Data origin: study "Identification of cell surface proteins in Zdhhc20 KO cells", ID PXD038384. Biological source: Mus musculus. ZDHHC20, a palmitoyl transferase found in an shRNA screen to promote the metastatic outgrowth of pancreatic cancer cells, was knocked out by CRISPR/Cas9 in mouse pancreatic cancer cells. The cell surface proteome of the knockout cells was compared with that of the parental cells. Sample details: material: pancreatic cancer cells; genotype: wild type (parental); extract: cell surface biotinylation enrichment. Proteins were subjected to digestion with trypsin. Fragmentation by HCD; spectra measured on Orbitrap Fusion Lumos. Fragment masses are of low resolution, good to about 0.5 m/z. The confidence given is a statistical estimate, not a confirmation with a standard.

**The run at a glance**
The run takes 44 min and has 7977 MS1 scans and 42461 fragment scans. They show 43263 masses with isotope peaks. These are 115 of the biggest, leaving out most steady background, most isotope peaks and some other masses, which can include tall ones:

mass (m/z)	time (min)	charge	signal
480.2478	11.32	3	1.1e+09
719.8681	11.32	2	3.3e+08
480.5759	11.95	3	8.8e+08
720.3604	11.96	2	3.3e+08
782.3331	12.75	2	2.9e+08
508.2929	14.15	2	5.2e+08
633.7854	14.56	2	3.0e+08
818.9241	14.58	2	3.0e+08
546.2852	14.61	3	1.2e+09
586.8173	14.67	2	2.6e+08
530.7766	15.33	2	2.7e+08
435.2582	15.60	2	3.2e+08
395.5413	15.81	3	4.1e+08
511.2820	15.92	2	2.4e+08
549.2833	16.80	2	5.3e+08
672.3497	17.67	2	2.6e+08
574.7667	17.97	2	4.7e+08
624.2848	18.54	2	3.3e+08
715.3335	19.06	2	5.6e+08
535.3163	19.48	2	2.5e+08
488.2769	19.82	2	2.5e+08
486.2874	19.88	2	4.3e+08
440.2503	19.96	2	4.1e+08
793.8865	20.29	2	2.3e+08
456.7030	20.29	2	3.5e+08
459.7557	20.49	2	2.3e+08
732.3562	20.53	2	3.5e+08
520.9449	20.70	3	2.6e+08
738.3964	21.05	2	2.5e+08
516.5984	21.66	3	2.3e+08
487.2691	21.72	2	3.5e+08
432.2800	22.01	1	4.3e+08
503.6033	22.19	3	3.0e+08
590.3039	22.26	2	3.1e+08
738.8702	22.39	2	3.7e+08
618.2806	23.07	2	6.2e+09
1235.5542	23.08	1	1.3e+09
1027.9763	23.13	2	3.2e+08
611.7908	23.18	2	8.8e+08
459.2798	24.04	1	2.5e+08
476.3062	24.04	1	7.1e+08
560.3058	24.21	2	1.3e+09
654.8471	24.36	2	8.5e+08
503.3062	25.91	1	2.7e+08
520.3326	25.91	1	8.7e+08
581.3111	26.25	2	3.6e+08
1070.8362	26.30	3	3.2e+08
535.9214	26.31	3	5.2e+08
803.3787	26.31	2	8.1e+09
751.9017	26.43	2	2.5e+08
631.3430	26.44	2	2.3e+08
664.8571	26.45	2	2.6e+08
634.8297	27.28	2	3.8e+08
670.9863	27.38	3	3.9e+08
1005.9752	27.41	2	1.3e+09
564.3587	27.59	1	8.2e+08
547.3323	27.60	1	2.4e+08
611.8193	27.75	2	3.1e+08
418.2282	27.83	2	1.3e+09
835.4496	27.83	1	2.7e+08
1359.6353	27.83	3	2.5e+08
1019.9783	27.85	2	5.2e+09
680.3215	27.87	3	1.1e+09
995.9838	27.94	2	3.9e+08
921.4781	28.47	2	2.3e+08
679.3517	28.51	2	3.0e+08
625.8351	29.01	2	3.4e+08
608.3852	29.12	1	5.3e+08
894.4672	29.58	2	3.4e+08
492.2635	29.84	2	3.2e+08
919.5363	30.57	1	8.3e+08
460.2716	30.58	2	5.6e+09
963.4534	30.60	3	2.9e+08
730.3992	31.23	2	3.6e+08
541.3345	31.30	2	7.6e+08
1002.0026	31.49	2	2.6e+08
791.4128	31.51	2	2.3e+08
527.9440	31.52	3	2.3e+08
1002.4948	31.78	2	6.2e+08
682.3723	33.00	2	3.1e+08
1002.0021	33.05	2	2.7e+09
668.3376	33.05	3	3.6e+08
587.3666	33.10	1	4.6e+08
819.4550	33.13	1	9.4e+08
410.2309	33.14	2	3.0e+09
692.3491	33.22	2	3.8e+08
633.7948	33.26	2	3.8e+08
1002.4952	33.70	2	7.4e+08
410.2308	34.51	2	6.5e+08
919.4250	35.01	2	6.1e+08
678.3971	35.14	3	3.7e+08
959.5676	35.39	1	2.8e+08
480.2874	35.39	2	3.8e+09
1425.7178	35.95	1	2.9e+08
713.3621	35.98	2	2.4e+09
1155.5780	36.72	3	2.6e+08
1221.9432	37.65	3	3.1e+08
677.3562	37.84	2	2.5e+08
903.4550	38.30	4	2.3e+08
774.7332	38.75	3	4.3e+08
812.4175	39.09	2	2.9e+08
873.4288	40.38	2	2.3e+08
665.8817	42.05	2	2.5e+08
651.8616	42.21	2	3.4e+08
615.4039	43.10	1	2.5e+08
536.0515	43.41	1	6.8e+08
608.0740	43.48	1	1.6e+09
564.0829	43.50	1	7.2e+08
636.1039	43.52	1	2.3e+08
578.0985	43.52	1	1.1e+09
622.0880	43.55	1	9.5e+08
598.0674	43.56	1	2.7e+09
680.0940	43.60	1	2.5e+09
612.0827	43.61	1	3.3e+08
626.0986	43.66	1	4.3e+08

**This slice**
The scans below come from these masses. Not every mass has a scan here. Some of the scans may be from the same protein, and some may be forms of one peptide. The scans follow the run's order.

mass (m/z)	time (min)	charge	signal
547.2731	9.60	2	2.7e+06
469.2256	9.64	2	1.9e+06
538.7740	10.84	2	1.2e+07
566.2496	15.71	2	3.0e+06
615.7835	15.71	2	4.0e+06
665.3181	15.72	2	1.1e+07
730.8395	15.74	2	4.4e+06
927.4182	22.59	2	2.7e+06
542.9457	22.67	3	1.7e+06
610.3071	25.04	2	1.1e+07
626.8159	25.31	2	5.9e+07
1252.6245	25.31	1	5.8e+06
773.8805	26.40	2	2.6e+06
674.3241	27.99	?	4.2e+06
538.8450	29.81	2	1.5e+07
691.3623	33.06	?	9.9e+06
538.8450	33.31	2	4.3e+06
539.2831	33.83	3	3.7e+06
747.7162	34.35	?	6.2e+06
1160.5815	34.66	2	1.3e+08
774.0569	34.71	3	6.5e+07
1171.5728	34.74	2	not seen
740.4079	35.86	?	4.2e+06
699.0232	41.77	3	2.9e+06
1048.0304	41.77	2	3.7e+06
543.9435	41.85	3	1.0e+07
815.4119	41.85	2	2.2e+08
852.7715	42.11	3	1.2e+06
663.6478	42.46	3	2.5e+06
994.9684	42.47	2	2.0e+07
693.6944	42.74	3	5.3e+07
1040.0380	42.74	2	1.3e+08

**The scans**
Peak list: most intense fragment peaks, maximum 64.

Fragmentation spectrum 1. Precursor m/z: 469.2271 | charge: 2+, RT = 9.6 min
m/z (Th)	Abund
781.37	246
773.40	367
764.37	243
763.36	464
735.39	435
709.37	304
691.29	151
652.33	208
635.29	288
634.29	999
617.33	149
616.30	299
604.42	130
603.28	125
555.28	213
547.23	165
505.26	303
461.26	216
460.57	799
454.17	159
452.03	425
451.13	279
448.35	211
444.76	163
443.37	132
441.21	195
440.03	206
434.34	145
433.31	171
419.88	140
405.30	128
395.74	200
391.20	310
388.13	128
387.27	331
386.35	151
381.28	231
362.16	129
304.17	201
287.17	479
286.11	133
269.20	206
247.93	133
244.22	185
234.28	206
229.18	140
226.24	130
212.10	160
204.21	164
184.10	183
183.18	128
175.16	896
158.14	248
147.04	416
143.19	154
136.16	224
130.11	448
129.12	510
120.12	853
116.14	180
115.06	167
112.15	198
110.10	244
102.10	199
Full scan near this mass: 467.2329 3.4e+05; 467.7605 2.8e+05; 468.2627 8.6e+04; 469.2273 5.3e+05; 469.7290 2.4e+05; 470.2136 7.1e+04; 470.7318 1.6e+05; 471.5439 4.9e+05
Fragment annotation:
mz,ion
158.14,y1-NH3
175.16,y1
286.11,b2-H2O or y2-H2O
287.17,b2-NH3 or y2-NH3
304.17,y2 or b2
391.20,y3
395.74,y6^2
405.30,a3
433.31,b3
460.57,precursor-H2O^2
505.26,y4
547.23,b4
616.30,b5-H2O or y5-H2O
634.29,y5
635.29,y5 isotope
763.36,b6
764.37,b6 isotope
Likeliest peptide: FRENSER
Conf.: near certain, 99%
Source protein: Integrin alpha-2 (Itga2, Q62469)

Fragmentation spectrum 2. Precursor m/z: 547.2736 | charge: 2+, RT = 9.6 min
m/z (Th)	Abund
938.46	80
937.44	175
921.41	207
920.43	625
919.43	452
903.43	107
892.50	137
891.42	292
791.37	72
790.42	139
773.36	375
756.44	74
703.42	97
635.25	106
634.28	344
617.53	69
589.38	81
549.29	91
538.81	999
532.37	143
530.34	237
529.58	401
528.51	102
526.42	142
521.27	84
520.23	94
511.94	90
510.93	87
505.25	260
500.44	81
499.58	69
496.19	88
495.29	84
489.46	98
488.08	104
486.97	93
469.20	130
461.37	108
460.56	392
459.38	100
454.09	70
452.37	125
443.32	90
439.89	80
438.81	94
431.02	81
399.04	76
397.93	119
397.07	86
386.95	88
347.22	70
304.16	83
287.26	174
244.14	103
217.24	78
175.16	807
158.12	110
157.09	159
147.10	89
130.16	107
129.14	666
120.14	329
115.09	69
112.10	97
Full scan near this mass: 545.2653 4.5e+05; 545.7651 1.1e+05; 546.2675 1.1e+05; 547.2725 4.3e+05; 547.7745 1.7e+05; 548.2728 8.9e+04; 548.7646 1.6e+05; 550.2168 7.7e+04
Compared with scan 1, this peptide measures about 156.09 Da heavier. The peaks in common include scan 1's y1, y4 and y5. Moved by the same mass: that scan's b3 to 589.38 (b5 here), b4 to 703.42 (b6 here), b6 to 919.43 (b8 here).
Fragment annotation:
mz,ion
120.14,immonium F
129.14,a2
157.09,b2
175.16,y1
304.16,y2 or b3
443.32,b4-NH3
469.20,y7^2
505.25,y4
589.38,b5
634.28,y5
635.25,y5 isotope
703.42,b6
773.36,b7-NH3 or y6-NH3
790.42,y6 or b7
891.42,a8
919.43,b8
920.43,y7-NH3
921.41,y7-NH3 isotope
937.44,y7
938.46,y7 isotope
Likeliest peptide: GVFRENSER
Conf.: near certain, 99%
Source protein: Integrin alpha-2 (Itga2, Q62469)

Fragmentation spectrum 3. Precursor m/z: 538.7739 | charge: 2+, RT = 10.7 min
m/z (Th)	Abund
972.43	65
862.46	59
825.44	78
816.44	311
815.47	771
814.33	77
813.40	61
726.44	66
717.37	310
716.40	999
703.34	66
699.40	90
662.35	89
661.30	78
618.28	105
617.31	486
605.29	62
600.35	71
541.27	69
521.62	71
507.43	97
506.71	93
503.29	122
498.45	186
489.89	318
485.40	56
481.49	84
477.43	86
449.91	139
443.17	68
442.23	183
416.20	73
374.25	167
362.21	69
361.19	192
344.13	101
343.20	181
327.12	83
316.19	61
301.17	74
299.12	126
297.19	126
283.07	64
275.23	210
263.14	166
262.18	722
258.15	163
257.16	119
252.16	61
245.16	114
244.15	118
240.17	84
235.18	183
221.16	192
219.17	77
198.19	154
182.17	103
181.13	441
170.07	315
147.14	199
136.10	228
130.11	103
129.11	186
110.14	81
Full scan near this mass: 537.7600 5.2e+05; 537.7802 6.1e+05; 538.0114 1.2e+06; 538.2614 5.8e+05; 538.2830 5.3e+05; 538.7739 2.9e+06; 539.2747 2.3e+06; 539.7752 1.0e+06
Fragment annotation:
mz,ion
129.11,y1-H2O
147.14,y1
244.15,b2-H2O
252.16,y4^2
257.16,y2-H2O
258.15,y2-NH3
262.18,b2
275.23,y2
343.20,b3-H2O
361.19,b3
362.21,b3 isotope
374.25,y3
442.23,b4-H2O
485.40,y4-H2O
503.29,y4
600.35,y5-NH3
617.31,y5
618.28,y5 isotope
699.40,y6-NH3
703.34,b6
716.40,y6
717.37,y6 isotope
815.47,y7
816.44,y7 isotope
Likeliest peptide: NM(+15.99)VVNEVQK
Conf.: near certain, 99%
Source protein: Integrin alpha-2 (Itga2, Q62469)

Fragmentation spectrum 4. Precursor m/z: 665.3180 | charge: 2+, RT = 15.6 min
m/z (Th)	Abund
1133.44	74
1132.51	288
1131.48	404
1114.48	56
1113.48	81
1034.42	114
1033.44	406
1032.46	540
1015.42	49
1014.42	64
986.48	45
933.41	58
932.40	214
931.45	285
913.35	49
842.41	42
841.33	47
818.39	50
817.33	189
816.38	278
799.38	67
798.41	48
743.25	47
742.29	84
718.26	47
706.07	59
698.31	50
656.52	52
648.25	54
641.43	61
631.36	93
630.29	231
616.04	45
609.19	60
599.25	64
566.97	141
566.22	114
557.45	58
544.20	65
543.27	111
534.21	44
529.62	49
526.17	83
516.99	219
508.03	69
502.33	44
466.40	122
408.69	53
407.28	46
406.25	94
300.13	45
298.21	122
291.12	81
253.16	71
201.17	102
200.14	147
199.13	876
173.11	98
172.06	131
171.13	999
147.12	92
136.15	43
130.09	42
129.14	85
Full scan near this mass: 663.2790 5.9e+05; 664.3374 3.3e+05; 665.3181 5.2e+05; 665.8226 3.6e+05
Fragment annotation:
mz,ion
129.14,y1-H2O
147.12,y1
171.13,a2
199.13,b2
291.12,y3
298.21,b3
406.25,y4
408.69,y8^2
466.40,y9^2
516.99,y10^2
526.17,y5-NH3
543.27,y5
566.22,y11^2
616.04,y12^2
630.29,y6
631.36,y6 isotope
656.52,precursor-H2O^2
742.29,y7-NH3
743.25,y7-NH3 isotope
798.41,y8-H2O
799.38,y8-NH3
816.38,y8
817.33,y8 isotope
913.35,y9-H2O
931.45,y9
932.40,y9 isotope
1014.42,y10-H2O
1032.46,y10
1033.44,y10 isotope
1113.48,y11-H2O
1131.48,y11
1132.51,y11 isotope
Likeliest peptide: VVVTDGESHDGSK
Conf.: near certain, 99%
Source protein: Integrin alpha-2 (Itga2, Q62469)

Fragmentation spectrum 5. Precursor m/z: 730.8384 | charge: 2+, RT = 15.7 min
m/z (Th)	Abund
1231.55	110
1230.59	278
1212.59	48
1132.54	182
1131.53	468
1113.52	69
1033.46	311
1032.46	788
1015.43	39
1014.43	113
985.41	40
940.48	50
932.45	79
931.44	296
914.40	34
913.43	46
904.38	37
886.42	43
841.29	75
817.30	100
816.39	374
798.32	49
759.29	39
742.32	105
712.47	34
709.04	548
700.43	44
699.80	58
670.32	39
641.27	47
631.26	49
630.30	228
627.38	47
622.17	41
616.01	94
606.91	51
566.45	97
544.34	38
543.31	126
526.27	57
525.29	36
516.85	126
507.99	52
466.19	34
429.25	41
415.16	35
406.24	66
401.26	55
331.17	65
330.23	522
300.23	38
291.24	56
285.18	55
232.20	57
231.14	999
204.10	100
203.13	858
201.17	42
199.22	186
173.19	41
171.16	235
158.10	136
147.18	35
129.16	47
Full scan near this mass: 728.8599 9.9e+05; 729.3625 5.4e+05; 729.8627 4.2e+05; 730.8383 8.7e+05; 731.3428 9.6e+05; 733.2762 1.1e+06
Against scan 4, this peptide measures about 131.04 Da heavier. The two peak together, so the shorter may have broken off the longer in the ion source. The peaks in common include that scan's y8, y9, y9^2, y10, y10^2, y11, y11^2 and y12^2. Shifted by that mass: that scan's b2 to 330.23 (b3 here), b3 to 429.25 (b4 here).
Fragment annotation:
mz,ion
129.16,y1-H2O
147.18,y1
203.13,a2
231.14,b2
291.24,y3
330.23,b3
401.26,a4
406.24,y4
429.25,b4
466.19,y9^2
516.85,y10^2
525.29,y5-H2O
526.27,y5-NH3
543.31,y5
544.34,y5 isotope
566.45,y11^2
616.01,y12^2
627.38,b6-H2O
630.30,y6
631.26,y6 isotope
742.32,y7-NH3
759.29,y7
798.32,y8-H2O
816.39,y8
817.30,y8 isotope
913.43,y9-H2O
931.44,y9
932.45,y9 isotope
1014.43,y10-H2O
1032.46,y10
1033.46,y10 isotope
1113.52,y11-H2O
1131.53,y11
1132.54,y11 isotope
1212.59,y12-H2O
1230.59,y12
1231.55,y12 isotope
Likeliest peptide: MVVVTDGESHDGSK
Conf.: near certain, 99%
Source protein: Integrin alpha-2 (Itga2, Q62469)

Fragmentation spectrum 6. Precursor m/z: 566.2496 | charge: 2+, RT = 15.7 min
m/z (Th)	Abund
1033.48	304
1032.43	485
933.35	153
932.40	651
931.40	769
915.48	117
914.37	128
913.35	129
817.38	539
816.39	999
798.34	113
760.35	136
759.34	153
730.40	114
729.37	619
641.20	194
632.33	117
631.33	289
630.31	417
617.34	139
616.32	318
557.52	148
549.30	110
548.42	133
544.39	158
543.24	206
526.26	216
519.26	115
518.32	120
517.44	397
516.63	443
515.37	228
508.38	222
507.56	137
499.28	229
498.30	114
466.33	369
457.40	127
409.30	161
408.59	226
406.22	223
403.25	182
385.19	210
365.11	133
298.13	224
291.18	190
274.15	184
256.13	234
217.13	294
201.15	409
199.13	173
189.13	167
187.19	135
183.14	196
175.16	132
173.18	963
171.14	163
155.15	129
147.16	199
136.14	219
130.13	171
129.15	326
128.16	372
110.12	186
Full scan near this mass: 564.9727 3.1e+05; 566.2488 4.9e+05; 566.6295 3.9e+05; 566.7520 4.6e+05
Compared with scan 4, this peptide measures about 198.14 Da lighter. The two peak together, so the shorter may have broken off the longer in the ion source. The peaks in common include scan 4's y4, y5, y6, y8, y9, y9^2, y10 and y10^2.
Fragment annotation:
mz,ion
110.12,immonium H
147.16,y1
173.18,a2
183.14,b2-H2O
201.15,b2
217.13,y2-NH3
274.15,y3-NH3
291.18,y3
298.13,b3-H2O
406.22,y4
466.33,y9^2
516.63,y10^2
526.26,y5-NH3
543.24,y5
557.52,precursor-H2O^2
630.31,y6
759.34,y7
798.34,y8-H2O
816.39,y8
817.38,y8 isotope
913.35,y9-H2O
931.40,y9
1032.43,y10
1033.48,y10 isotope
Likeliest peptide: VTDGESHDGSK
Conf.: near certain, 99%
Source protein: Integrin alpha-2 (Itga2, Q62469)

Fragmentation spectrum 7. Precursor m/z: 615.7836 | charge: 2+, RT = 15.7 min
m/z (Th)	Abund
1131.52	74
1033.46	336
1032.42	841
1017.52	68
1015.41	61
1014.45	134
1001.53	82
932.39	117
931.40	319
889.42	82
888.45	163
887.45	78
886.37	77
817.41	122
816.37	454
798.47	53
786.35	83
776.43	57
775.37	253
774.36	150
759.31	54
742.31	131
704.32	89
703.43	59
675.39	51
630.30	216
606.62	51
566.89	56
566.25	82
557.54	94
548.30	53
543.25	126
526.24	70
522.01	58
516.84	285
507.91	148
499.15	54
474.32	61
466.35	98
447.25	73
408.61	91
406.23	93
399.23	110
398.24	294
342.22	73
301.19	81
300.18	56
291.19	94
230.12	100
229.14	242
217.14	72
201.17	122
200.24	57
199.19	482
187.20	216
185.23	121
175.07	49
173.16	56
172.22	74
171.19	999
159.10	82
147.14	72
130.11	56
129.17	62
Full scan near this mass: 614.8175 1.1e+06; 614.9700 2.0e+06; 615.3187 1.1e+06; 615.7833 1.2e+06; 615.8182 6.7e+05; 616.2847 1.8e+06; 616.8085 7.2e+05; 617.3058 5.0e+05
Compared with scan 6, the neutral mass is about 99.07 Da heavier. The two peak together, so the shorter may have broken off the longer in the ion source. Recurring here: that scan's y5, y6, y7, y8, y9, y9^2, y10 and y10^2. Shifted by that mass: scan 6's b2 to 300.18 (b3 here).
Fragment annotation:
mz,ion
129.17,y1-H2O
147.14,y1
171.19,a2
199.19,b2
217.14,y2-NH3
291.19,y3
300.18,b3
398.24,b4-NH3
399.23,b4-NH3 isotope
406.23,y4
408.61,y8^2
466.35,y9^2
507.91,y10-H2O^2
516.84,y10^2
526.24,y5-NH3
543.25,y5
566.25,y11^2
630.30,y6
742.31,y7-NH3
759.31,y7
798.47,y8-H2O
816.37,y8
817.41,y8 isotope
931.40,y9
932.39,y9 isotope
1014.45,y10-H2O
1032.42,y10
1033.46,y10 isotope
1131.52,y11
Likeliest peptide: VVTDGESHDGSK
Conf.: near certain, 99%
Source protein: Integrin alpha-2 (Itga2, Q62469)

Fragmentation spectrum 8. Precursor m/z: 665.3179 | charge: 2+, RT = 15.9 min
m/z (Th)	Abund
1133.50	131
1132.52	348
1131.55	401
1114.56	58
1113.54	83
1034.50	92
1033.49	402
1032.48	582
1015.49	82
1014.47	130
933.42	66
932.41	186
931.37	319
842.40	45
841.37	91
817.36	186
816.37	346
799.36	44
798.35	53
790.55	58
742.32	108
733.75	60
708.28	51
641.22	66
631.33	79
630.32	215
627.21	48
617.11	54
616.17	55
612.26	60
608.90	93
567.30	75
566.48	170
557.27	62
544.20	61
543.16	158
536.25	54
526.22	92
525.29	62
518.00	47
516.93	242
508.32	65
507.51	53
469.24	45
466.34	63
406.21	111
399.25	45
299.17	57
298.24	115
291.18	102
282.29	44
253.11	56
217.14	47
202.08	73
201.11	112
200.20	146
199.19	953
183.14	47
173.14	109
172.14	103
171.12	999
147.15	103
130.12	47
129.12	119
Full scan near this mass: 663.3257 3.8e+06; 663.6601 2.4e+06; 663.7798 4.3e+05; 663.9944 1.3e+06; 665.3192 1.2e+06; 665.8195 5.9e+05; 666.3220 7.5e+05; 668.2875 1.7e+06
The same precursor as scan 4 and at about the same time. The peaks in common include that scan's y6, y8, y9, y9^2, y10, y10^2, y11 and y11^2.
Fragment annotation:
mz,ion
129.12,y1-H2O
147.15,y1
171.12,a2
199.19,b2
217.14,y2-NH3
291.18,y3
298.24,b3
399.25,b4
406.21,y4
466.34,y9^2
516.93,y10^2
525.29,y5-H2O
526.22,y5-NH3
543.16,y5
544.20,y5 isotope
566.48,y11^2
612.26,y6-H2O
630.32,y6
631.33,y6 isotope
742.32,y7-NH3
798.35,y8-H2O
816.37,y8
817.36,y8 isotope
931.37,y9
932.41,y9 isotope
1014.47,y10-H2O
1015.49,y10-H2O isotope
1032.48,y10
1033.49,y10 isotope
1113.54,y11-H2O
1131.55,y11
1132.52,y11 isotope
Likeliest peptide: VVVTDGESHDGSK
Conf.: near certain, 99%
Source protein: Integrin alpha-2 (Itga2, Q62469)

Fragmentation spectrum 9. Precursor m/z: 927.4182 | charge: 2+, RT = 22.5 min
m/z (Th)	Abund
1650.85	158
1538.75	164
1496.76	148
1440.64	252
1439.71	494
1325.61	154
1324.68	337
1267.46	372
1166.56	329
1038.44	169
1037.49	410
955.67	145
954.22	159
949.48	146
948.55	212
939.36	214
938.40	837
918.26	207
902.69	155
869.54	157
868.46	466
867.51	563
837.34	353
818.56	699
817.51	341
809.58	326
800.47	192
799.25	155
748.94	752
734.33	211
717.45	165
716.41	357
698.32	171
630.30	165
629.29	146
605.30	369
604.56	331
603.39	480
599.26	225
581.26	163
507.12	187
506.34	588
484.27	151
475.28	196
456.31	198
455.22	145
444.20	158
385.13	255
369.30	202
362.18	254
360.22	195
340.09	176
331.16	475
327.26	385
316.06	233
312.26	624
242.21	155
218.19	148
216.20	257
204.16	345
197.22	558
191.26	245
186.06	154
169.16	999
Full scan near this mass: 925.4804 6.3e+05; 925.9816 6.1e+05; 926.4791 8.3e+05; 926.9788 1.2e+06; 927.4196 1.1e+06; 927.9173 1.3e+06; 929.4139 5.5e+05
Fragment annotation:
mz,ion
191.26,a2
316.06,b3
362.18,y3
506.34,y5
605.30,y6
734.33,y7
799.25,b8-H2O
817.51,b8
818.56,y16^2
837.34,y8
918.26,precursor-H2O^2
938.40,y9
939.36,y9 isotope
1037.49,y10
1038.44,y10 isotope
1166.56,y11
1267.46,y12
1324.68,y13
1325.61,y13 isotope
1439.71,y14
1440.64,y14 isotope
1538.75,y15
Likeliest peptide: SMPVDGTEVTCEVGSSQK
Conf.: near certain, 99%
Source protein: Integrin alpha-2 (Itga2, Q62469)

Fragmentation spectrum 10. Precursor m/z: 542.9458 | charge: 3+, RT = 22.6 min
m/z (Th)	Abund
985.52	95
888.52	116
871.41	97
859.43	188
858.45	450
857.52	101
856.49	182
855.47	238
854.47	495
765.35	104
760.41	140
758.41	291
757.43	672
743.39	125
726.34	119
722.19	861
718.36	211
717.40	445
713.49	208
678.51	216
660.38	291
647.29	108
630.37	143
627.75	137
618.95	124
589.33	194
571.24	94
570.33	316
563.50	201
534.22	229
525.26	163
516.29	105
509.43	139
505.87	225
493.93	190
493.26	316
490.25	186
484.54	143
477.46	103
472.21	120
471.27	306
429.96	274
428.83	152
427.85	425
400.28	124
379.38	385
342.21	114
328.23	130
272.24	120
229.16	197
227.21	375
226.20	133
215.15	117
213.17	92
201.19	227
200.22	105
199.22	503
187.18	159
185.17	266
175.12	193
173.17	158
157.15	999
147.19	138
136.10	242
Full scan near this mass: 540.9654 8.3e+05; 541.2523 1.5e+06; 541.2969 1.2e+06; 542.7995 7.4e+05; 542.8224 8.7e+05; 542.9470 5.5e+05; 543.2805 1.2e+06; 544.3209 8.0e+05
Fragment annotation:
mz,ion
157.15,a2 or y1-H2O
175.12,y1
185.17,b2
272.24,y2 or b3
400.28,y4
427.85,y8^2
471.27,y5
472.21,y5 isotope
477.46,y9^2
505.87,y10^2
563.50,y11^2
570.33,y6
571.24,y6 isotope
589.33,a6
627.75,y12^2
678.51,y13^2 or b14^2
717.40,y7
718.36,y7 isotope
722.19,y14^2
854.47,y8
855.47,y8 isotope
Likeliest peptide: AISTEDGVHFVAGAPR
Conf.: near certain, 99%
Source protein: Integrin alpha-2 (Itga2, Q62469)

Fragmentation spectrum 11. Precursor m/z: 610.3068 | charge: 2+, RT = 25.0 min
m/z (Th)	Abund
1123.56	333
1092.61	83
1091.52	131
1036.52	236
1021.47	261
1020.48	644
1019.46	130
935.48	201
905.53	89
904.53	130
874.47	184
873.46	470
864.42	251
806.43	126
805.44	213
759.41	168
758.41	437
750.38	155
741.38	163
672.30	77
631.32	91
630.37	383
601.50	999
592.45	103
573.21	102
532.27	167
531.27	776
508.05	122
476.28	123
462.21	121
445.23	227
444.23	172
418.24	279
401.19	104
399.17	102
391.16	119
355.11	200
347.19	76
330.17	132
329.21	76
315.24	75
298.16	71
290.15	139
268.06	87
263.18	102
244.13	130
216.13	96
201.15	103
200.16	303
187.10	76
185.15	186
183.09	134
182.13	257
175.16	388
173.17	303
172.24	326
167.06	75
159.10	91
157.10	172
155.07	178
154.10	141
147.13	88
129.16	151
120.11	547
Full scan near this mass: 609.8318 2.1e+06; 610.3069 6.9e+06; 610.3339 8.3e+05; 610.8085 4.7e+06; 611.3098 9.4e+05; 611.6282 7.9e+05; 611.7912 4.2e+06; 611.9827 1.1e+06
Fragment annotation:
mz,ion
120.11,immonium F
157.10,y1-H2O
172.24,a2
175.16,y1
182.13,b2-H2O
200.16,b2
290.15,y2
329.21,b3-H2O
330.17,b3-NH3
347.19,b3
401.19,y3-NH3
418.24,y3
444.23,b4-H2O
445.23,b4-NH3
462.21,b4
531.27,y4
532.27,y4 isotope
573.21,b5-NH3
601.50,precursor-H2O^2
630.37,y5
631.32,y5 isotope
672.30,b6-NH3
741.38,y6-NH3
758.41,y6
759.41,y6 isotope
873.46,y7
874.47,y7 isotope
1020.48,y8
1021.47,y8 isotope
1091.52,y9
1092.61,y9 isotope
Likeliest peptide: QAFDQVLQDR
Conf.: near certain, 99%
Source protein: Integrin alpha-2 (Itga2, Q62469)

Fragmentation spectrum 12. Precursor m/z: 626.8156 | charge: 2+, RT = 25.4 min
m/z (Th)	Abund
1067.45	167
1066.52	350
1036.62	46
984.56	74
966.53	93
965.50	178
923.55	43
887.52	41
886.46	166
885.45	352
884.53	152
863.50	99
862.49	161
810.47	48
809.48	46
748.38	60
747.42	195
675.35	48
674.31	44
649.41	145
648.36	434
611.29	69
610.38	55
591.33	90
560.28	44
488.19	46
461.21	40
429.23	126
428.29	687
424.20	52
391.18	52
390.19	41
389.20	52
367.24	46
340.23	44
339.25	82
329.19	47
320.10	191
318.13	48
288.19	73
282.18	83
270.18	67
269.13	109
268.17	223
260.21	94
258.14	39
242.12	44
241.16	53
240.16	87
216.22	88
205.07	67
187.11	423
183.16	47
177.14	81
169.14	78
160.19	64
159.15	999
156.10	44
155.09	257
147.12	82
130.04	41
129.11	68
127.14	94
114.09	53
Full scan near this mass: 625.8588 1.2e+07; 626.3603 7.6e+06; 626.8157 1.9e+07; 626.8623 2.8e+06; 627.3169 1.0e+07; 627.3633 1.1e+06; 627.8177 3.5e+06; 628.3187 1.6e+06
Fragment annotation:
mz,ion
129.11,y1-H2O
147.12,y1
159.15,a2
169.14,b2-H2O
187.11,b2
260.21,y2 or a3
288.19,b3
391.18,b4
428.29,y4
429.23,y4 isotope
488.19,b5-H2O
591.33,y5
648.36,y6
649.41,y6 isotope
747.42,y7
748.38,y7 isotope
862.49,y8
863.50,y8 isotope
965.50,y9
966.53,y9 isotope
1066.52,y10
1067.45,y10 isotope
Likeliest peptide: SVTCDVGYPALK
Conf.: near certain, 99%
Source protein: Integrin alpha-2 (Itga2, Q62469)

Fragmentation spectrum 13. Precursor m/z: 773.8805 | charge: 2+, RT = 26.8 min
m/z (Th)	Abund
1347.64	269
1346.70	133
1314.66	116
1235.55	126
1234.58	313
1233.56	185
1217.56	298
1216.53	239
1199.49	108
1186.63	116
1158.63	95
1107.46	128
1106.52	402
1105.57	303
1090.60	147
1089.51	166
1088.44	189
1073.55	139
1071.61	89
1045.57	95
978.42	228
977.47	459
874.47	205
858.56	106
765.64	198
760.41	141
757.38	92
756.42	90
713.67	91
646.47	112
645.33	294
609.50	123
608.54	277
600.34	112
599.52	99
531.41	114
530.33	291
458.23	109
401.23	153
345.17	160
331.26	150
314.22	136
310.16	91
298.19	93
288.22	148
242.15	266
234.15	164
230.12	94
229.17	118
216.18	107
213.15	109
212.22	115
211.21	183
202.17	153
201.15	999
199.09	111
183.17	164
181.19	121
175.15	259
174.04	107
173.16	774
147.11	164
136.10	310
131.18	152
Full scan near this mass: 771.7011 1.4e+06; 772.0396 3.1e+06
Fragment annotation:
mz,ion
173.16,a2
175.15,y1
183.17,b2-H2O
201.15,b2
288.22,y2
314.22,b3
401.23,y3
530.33,y4
531.41,y4 isotope
645.33,y5
646.47,y5 isotope
760.41,y6
874.47,y7
977.47,y8
978.42,y8 isotope
1105.57,y9
1216.53,y10-NH3
1233.56,y10
1346.70,y11
Likeliest peptide: TVIQQCNDDEILR
Conf.: near certain, 99%
Source protein: Integrin alpha-2 (Itga2, Q62469)

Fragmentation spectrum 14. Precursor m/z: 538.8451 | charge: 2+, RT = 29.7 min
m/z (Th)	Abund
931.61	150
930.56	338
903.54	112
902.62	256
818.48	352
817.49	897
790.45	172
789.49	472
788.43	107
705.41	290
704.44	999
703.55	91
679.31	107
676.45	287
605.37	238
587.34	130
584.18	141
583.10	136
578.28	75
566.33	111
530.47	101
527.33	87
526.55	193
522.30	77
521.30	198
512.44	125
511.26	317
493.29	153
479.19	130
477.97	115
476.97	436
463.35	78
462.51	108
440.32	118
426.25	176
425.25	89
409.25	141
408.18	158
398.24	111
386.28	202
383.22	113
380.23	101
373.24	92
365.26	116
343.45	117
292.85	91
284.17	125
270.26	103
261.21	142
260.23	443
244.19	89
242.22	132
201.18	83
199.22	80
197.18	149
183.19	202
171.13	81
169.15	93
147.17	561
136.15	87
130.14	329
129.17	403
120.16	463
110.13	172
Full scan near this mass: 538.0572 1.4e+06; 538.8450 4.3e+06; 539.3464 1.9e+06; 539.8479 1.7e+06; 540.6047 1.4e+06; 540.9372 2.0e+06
Fragment annotation:
mz,ion
120.16,immonium F
129.17,a1
147.17,y1
242.22,a2 or y2-H2O
260.23,y2
270.26,b2
373.24,y3
587.34,b5-H2O
605.37,b5
676.45,a6
704.44,b6
705.41,b6 isotope
817.49,b7
818.48,b7 isotope
902.62,y8-H2O or a8
930.56,b8
931.61,b8 isotope
Likeliest peptide: RLTFSVILK
Conf.: near certain, 98%
Source protein: Integrin alpha-2 (Itga2, Q62469)

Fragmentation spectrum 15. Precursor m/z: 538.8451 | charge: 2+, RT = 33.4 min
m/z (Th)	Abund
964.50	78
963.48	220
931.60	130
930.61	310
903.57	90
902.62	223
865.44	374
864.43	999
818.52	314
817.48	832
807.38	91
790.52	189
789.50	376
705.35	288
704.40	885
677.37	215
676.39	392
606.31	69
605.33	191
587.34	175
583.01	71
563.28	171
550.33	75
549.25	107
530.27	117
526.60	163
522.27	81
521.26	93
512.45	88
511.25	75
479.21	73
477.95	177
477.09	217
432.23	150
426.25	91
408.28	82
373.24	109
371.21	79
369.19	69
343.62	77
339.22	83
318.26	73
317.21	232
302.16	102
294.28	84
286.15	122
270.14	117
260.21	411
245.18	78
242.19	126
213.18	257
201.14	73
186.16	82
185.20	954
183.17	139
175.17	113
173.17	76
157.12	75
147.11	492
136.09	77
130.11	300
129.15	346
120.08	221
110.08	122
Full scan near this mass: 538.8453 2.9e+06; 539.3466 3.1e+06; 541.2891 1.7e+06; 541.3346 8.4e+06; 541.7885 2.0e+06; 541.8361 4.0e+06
Same precursor as scan 14, but 4 min later. The peaks in common include scan 14's b2, b5, b6, b7, b8, y1, y2 and y3.
Fragment annotation:
mz,ion
120.08,immonium F
129.15,a1
147.11,y1
242.19,a2 or y2-H2O
260.21,y2
270.14,b2
371.21,b3
373.24,y3
587.34,b5-H2O
605.33,b5
606.31,b5 isotope
704.40,b6
705.35,b6 isotope
807.38,y7
817.48,b7
818.52,b7 isotope
902.62,a8 or y8-H2O
930.61,b8
931.60,b8 isotope
Likeliest peptide: RLTFSVILK
Conf.: near certain, 99%
Source protein: Integrin alpha-2 (Itga2, Q62469)

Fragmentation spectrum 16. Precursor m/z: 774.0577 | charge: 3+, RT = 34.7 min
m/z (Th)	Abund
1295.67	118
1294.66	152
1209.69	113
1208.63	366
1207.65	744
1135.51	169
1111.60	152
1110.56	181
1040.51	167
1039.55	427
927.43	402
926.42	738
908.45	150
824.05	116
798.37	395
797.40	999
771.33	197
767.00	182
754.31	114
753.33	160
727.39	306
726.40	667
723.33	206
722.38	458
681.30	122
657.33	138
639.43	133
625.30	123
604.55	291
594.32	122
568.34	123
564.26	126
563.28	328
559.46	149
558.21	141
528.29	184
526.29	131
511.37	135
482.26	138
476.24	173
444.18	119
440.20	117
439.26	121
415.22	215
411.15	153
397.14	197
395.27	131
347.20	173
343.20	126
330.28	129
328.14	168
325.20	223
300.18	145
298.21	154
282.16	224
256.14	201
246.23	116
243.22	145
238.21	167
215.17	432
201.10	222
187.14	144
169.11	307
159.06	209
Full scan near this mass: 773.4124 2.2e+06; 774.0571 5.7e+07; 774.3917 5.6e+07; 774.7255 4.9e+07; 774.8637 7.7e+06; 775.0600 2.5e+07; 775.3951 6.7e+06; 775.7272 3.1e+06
Fragment annotation:
mz,ion
187.14,a2
215.17,b2
246.23,y2
282.16,y5^2
300.18,a3
328.14,b3
347.20,y3
397.14,b4-H2O
415.22,b4
476.24,y4
528.29,b5
563.28,y5
564.26,y5 isotope
604.55,y11^2
657.33,b6
726.40,y6
727.39,y6 isotope
753.33,b7-H2O or b15-H2O^2
771.33,b7
797.40,y7
798.37,y7 isotope
908.45,b9-NH3 or y8-H2O
926.42,y8
927.43,y8 isotope
1039.55,y9
1040.51,y9 isotope
1110.56,y10
1111.60,y10 isotope
1207.65,y11
1208.63,y11 isotope
1294.66,y12
1295.67,y12 isotope
Likeliest peptide: VDISLENPGTSPALEAYSETVK
Conf.: near certain, 99%
Source protein: Integrin alpha-2 (Itga2, Q62469)

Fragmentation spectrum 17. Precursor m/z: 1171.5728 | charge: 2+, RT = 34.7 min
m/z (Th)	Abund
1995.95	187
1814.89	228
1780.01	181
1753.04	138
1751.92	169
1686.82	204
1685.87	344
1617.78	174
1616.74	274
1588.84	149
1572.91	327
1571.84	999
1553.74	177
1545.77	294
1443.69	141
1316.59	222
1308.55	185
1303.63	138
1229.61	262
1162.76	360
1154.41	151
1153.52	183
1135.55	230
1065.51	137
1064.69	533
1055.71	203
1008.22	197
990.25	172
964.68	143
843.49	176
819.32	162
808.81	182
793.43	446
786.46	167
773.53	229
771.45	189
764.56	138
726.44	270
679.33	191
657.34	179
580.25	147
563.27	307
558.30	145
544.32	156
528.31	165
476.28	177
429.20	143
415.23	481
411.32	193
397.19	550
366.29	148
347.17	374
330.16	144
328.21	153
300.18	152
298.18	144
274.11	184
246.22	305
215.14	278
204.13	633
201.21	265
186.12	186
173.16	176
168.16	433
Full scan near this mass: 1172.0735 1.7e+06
Against scan 16, the neutral mass is about 21.98 Da heavier. Shared peaks include that scan's b5, b6, b7, y2, y3, y4, y5 and y6. Shifted by that mass: that scan's y11 to 1229.61, y12 to 1316.59.
Fragment annotation:
mz,ion
215.14,b2
246.22,y2
300.18,a3
328.21,b3
330.16,y3-NH3
347.17,y3
397.19,b4-H2O
415.23,b4
476.28,y4
528.31,b5
563.27,y5
657.34,b6
726.44,y6
771.45,b7
786.46,y15^2
843.49,y16^2
964.68,y18^2
1008.22,y19^2
1055.71,y20-H2O^2
1064.69,y20^2
1162.76,precursor-H2O^2
1229.61,y11
1316.59,y12
1545.77,b15
1553.74,y15-H2O
1571.84,y15
1572.91,y15 isotope
1588.84,a16
1616.74,b16
1617.78,b16 isotope
1685.87,y16
1686.82,y16 isotope
1751.92,a17
1780.01,b17
1814.89,y17
1995.95,b19
Likeliest peptide: VDISLENPGTSPALEAYSETVK with a sodium ion in place of a proton (+21.982 Da) (unlocalised)
Conf.: very likely, 90%
Source protein: Integrin alpha-2 (Itga2, Q62469)

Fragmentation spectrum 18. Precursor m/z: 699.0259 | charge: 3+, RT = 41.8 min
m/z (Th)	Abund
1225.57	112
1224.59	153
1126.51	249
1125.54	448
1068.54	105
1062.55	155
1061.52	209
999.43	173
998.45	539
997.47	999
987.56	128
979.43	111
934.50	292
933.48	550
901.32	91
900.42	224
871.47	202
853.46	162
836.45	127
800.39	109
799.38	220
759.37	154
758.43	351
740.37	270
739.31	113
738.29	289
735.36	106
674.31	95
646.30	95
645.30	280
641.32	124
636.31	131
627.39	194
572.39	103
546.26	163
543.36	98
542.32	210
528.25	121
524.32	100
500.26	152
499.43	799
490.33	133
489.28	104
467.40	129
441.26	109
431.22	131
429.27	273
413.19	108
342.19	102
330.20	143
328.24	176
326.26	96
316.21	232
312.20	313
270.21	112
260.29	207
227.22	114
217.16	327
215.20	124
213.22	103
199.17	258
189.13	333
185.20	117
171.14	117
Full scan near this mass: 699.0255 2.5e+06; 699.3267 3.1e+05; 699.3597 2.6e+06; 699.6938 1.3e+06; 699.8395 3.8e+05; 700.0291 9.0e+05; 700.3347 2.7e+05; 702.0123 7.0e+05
Fragment annotation:
mz,ion
189.13,a2
199.17,b2-H2O
217.16,b2
260.29,y2
312.20,b3-H2O
330.20,b3
413.19,b4-H2O
431.22,b4
489.28,y4
499.43,y8^2
528.25,b5-H2O
546.26,b5
636.31,y5
645.30,b6
646.30,b6 isotope
740.37,b7-H2O
758.43,b7
759.37,b7 isotope
799.38,y6
800.39,y6 isotope
853.46,b8-H2O
871.47,b8
900.42,y7
901.32,y7 isotope
979.43,y8-H2O
997.47,y8
998.45,y8 isotope
1068.54,y9
1125.54,y10
1126.51,y10 isotope
1224.59,y11
1225.57,y11 isotope
Likeliest peptide: DTITDVLLVGAPTYM(+15.99)NDLK
Conf.: near certain, 99%
Source protein: Integrin alpha-2 (Itga2, Q62469)

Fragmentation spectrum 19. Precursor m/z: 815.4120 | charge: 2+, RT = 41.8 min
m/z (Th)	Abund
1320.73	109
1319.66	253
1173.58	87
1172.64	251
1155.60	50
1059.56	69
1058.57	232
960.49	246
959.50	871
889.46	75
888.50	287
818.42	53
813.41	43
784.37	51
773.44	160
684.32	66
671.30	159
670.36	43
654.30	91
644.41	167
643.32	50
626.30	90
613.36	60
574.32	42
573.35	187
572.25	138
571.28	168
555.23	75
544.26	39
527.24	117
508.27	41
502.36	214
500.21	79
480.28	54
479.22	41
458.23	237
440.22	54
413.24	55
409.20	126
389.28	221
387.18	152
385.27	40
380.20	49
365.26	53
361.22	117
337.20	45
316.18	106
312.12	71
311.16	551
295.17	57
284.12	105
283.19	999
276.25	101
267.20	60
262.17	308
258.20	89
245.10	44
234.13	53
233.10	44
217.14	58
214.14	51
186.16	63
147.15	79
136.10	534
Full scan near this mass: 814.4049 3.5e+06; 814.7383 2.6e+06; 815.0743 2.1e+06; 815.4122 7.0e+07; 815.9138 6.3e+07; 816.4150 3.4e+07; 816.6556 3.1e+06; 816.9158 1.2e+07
Fragment annotation:
mz,ion
147.15,y1
258.20,y2-H2O
276.25,y2
283.19,a2
311.16,b2
387.18,y7^2
389.28,y3
440.22,b3-H2O
458.23,b3
480.28,y9^2
502.36,y4
544.26,a4
555.23,b4-NH3
572.25,b4
573.35,y5
574.32,y5 isotope
626.30,y6-H2O
643.32,a5
644.41,y6
654.30,b5-NH3
671.30,b5
773.44,y7
888.50,y8
889.46,y8 isotope
959.50,y9
960.49,y9 isotope
1058.57,y10
1059.56,y10 isotope
1155.60,y11-NH3
1172.64,y11
1173.58,y11 isotope
1319.66,y12
1320.73,y12 isotope
Likeliest peptide: YFFNVADEAALLEK
Conf.: near certain, 99%
Source protein: Integrin alpha-2 (Itga2, Q62469)

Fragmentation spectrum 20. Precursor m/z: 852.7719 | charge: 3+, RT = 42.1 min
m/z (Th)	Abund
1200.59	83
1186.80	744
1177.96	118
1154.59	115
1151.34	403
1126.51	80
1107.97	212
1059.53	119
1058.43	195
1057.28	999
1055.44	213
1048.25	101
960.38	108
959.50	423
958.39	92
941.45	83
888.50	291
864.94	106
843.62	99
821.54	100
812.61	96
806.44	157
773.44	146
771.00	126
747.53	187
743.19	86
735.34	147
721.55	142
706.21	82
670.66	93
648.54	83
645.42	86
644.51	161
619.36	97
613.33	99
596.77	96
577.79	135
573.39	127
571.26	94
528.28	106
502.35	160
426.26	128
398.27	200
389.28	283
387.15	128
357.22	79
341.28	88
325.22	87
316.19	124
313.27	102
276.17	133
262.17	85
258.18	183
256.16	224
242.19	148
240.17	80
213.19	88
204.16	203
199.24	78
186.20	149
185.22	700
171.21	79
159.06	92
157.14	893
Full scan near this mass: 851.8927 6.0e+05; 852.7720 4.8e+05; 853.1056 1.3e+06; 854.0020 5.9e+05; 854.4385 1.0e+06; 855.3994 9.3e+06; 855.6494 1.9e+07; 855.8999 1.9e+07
Compared with scan 19, the neutral mass is about 926.48 Da heavier. Shared peaks include scan 19's y2, y3, y4, y5, y6, y7, y8 and y9.
Fragment annotation:
mz,ion
157.14,a2
185.22,b2
256.16,b3
258.18,y2-H2O
276.17,y2
325.22,b4-H2O
389.28,y3
426.26,b5-H2O
502.35,y4
573.39,y5
619.36,b11^2
644.51,y6
645.42,y6 isotope
773.44,y7
888.50,y8
959.50,y9
960.38,y9 isotope
1057.28,y18^2
1151.34,y20^2
1154.59,y11-H2O
1186.80,y21^2
Likeliest peptide: AIASTPTERYFFNVADEAALLEK
Conf.: near certain, 99%
Source protein: Integrin alpha-2 (Itga2, Q62469)

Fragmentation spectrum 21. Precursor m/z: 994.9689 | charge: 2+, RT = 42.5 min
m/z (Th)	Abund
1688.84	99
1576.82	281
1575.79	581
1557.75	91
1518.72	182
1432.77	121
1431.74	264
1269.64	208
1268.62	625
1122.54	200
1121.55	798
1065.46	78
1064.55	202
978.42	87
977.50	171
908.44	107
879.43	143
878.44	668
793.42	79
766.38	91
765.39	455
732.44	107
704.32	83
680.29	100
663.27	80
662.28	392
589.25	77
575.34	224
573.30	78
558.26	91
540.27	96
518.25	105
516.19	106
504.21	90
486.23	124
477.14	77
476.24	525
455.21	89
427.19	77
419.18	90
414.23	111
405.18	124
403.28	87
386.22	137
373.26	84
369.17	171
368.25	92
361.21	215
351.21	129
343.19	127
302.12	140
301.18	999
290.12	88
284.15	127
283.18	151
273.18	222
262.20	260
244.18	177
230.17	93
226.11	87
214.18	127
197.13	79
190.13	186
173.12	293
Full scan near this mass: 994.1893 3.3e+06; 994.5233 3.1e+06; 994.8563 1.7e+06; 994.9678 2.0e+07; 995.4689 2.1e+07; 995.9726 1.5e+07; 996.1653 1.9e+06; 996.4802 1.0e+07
Fragment annotation:
mz,ion
173.12,b2
244.18,y2-H2O
262.20,y2
273.18,a3
283.18,b3-H2O
301.18,b3
343.19,y3-H2O
361.21,y3
386.22,a4
414.23,b4
476.24,y4
477.14,y4 isotope
540.27,b6-H2O
558.26,b6
575.34,y5
662.28,y6
663.27,y6 isotope
704.32,b7-NH3
765.39,y7
766.38,y7 isotope
878.44,y8
879.43,y8 isotope
908.44,b9-NH3
977.50,y9
978.42,y9 isotope
1064.55,y10
1065.46,y10 isotope
1121.55,y11
1122.54,y11 isotope
1268.62,y12
1269.64,y12 isotope
1431.74,y13
1432.77,y13 isotope
1518.72,y14
1557.75,y15-H2O
1575.79,y15
1576.82,y15 isotope
1688.84,y16
Likeliest peptide: GDQIGSYFGSVLCSVDVDK
Conf.: near certain, 99%
Source protein: Integrin alpha-2 (Itga2, Q62469)

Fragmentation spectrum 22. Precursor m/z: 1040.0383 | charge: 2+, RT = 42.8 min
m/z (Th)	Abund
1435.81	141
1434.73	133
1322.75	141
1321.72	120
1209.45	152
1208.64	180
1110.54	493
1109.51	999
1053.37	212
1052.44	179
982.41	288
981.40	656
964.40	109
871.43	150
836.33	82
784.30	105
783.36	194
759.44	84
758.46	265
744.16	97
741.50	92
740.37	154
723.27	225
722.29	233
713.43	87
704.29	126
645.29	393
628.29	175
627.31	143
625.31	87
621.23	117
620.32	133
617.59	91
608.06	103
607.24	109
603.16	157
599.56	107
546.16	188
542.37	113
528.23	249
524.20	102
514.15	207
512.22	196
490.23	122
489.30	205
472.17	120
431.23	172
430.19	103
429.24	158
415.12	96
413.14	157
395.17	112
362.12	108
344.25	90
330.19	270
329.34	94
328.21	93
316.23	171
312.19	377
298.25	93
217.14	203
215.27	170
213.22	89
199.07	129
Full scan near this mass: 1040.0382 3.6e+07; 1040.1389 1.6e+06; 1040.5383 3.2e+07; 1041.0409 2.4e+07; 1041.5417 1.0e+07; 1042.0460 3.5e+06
Compared with scan 18, this peptide measures about 15.99 Da lighter. Recurring here: scan 18's b2, b3, b4, b5, b6, b7, b8 and y4. Moved by the same mass: scan 18's y5 to 620.32, y6 to 783.36, y8 to 981.40, y9 to 1052.44, y10 to 1109.51.
Fragment annotation:
mz,ion
199.07,b2-H2O
217.14,b2
312.19,b3-H2O
330.19,b3
413.14,b4-H2O
431.23,b4
489.30,y4
528.23,b5-H2O
546.16,b5
620.32,y5
627.31,b6-H2O
645.29,b6
740.37,b7-H2O
741.50,b7-H2O isotope
758.46,b7
759.44,b7 isotope
783.36,y6
784.30,y6 isotope
871.43,b8
964.40,y8-NH3
981.40,y8
982.41,y8 isotope
1052.44,y9
1109.51,y10
1110.54,y10 isotope
1208.64,y11
1209.45,y11 isotope
1321.72,y12
1434.73,y13
1435.81,y13 isotope
Likeliest peptide: DTITDVLLVGAPTYMNDLK
Conf.: near certain, 99%
Source protein: Integrin alpha-2 (Itga2, Q62469)

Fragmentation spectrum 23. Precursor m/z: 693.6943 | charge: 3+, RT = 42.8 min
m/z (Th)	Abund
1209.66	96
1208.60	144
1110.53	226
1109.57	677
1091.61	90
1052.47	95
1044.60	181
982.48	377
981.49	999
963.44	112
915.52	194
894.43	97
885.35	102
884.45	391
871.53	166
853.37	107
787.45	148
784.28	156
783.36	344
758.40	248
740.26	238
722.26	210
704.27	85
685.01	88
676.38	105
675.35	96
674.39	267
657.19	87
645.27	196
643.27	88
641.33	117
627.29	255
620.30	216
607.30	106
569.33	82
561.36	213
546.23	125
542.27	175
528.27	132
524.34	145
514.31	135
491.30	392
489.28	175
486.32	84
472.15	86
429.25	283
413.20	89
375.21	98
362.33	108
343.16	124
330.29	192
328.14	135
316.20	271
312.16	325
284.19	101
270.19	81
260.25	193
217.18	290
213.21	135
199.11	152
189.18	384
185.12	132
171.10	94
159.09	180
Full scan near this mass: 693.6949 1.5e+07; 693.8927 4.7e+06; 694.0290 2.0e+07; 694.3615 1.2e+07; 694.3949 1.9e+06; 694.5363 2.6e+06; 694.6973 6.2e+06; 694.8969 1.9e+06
The same neutral mass as scan 22, in a different charge state and at about the same time. Recurring here: that scan's b8, y4, y5, y6, y8, y9, y10 and y11.
Fragment annotation:
mz,ion
189.18,a2
199.11,b2-H2O
217.18,b2
260.25,y2
312.16,b3-H2O
330.29,b3
375.21,y3
413.20,b4-H2O
489.28,y4
491.30,y8^2
514.31,b10^2
528.27,b5-H2O
546.23,b5
620.30,y5
627.29,b6-H2O
645.27,b6
758.40,b7
783.36,y6
784.28,y6 isotope
871.53,b8
884.45,y7
885.35,y7 isotope
963.44,y8-H2O
981.49,y8
982.48,y8 isotope
1052.47,y9
1109.57,y10
1110.53,y10 isotope
1208.60,y11
1209.66,y11 isotope
Likeliest peptide: DTITDVLLVGAPTYMNDLK
Conf.: near certain, 99%
Source protein: Integrin alpha-2 (Itga2, Q62469)

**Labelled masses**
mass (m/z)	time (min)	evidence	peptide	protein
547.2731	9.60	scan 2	GVFRENSER	Itga2
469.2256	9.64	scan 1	FRENSER	Itga2
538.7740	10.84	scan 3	NM(+15.99)VVNEVQK	Itga2
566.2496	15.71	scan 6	VTDGESHDGSK	Itga2
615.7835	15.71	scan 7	VVTDGESHDGSK	Itga2
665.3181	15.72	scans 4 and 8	VVVTDGESHDGSK	Itga2
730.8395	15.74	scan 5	MVVVTDGESHDGSK	Itga2
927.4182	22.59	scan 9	SMPVDGTEVTCEVGSSQK	Itga2
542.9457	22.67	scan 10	AISTEDGVHFVAGAPR	Itga2
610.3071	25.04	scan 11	QAFDQVLQDR	Itga2
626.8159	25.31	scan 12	SVTCDVGYPALK	Itga2
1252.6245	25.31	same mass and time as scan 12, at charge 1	SVTCDVGYPALK	Itga2
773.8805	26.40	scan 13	TVIQQCNDDEILR	Itga2
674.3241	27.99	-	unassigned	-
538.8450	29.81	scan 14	RLTFSVILK	Itga2
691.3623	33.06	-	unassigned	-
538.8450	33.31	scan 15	RLTFSVILK	Itga2
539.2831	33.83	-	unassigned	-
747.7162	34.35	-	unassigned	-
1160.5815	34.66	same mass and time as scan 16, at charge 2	VDISLENPGTSPALEAYSETVK	Itga2
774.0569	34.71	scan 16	VDISLENPGTSPALEAYSETVK	Itga2
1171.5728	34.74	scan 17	VDISLENPGTSPALEAYSETVK and a sodium ion in place of a proton (+21.982 Da), position not fixed by the fragments	Itga2
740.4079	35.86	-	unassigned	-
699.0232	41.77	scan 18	DTITDVLLVGAPTYM(+15.99)NDLK	Itga2
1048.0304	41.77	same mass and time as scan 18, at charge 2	DTITDVLLVGAPTYM(+15.99)NDLK	Itga2
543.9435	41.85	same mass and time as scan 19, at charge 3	YFFNVADEAALLEK	Itga2
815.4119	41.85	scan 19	YFFNVADEAALLEK	Itga2
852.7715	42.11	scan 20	AIASTPTERYFFNVADEAALLEK	Itga2
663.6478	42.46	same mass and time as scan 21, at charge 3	GDQIGSYFGSVLCSVDVDK	Itga2
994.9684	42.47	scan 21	GDQIGSYFGSVLCSVDVDK	Itga2
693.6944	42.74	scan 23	DTITDVLLVGAPTYMNDLK	Itga2
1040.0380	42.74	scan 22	DTITDVLLVGAPTYMNDLK	Itga2

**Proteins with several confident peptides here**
- Scans 1, 2, 3, 4, 5, 6, 7, 8, 9, 10, 11, 12, 13, 14, 15, 16, 17, 18, 19, 20, 21, 22 and 23: 18 peptides of Integrin alpha-2 (Itga2, Q62469). These scans cover residues 275-288, 291-303, 328-350, 419-428, 440-455, 481-518, 712-720, 725-733, 755-776, 819-827 and 852-881 of its 1178 residues.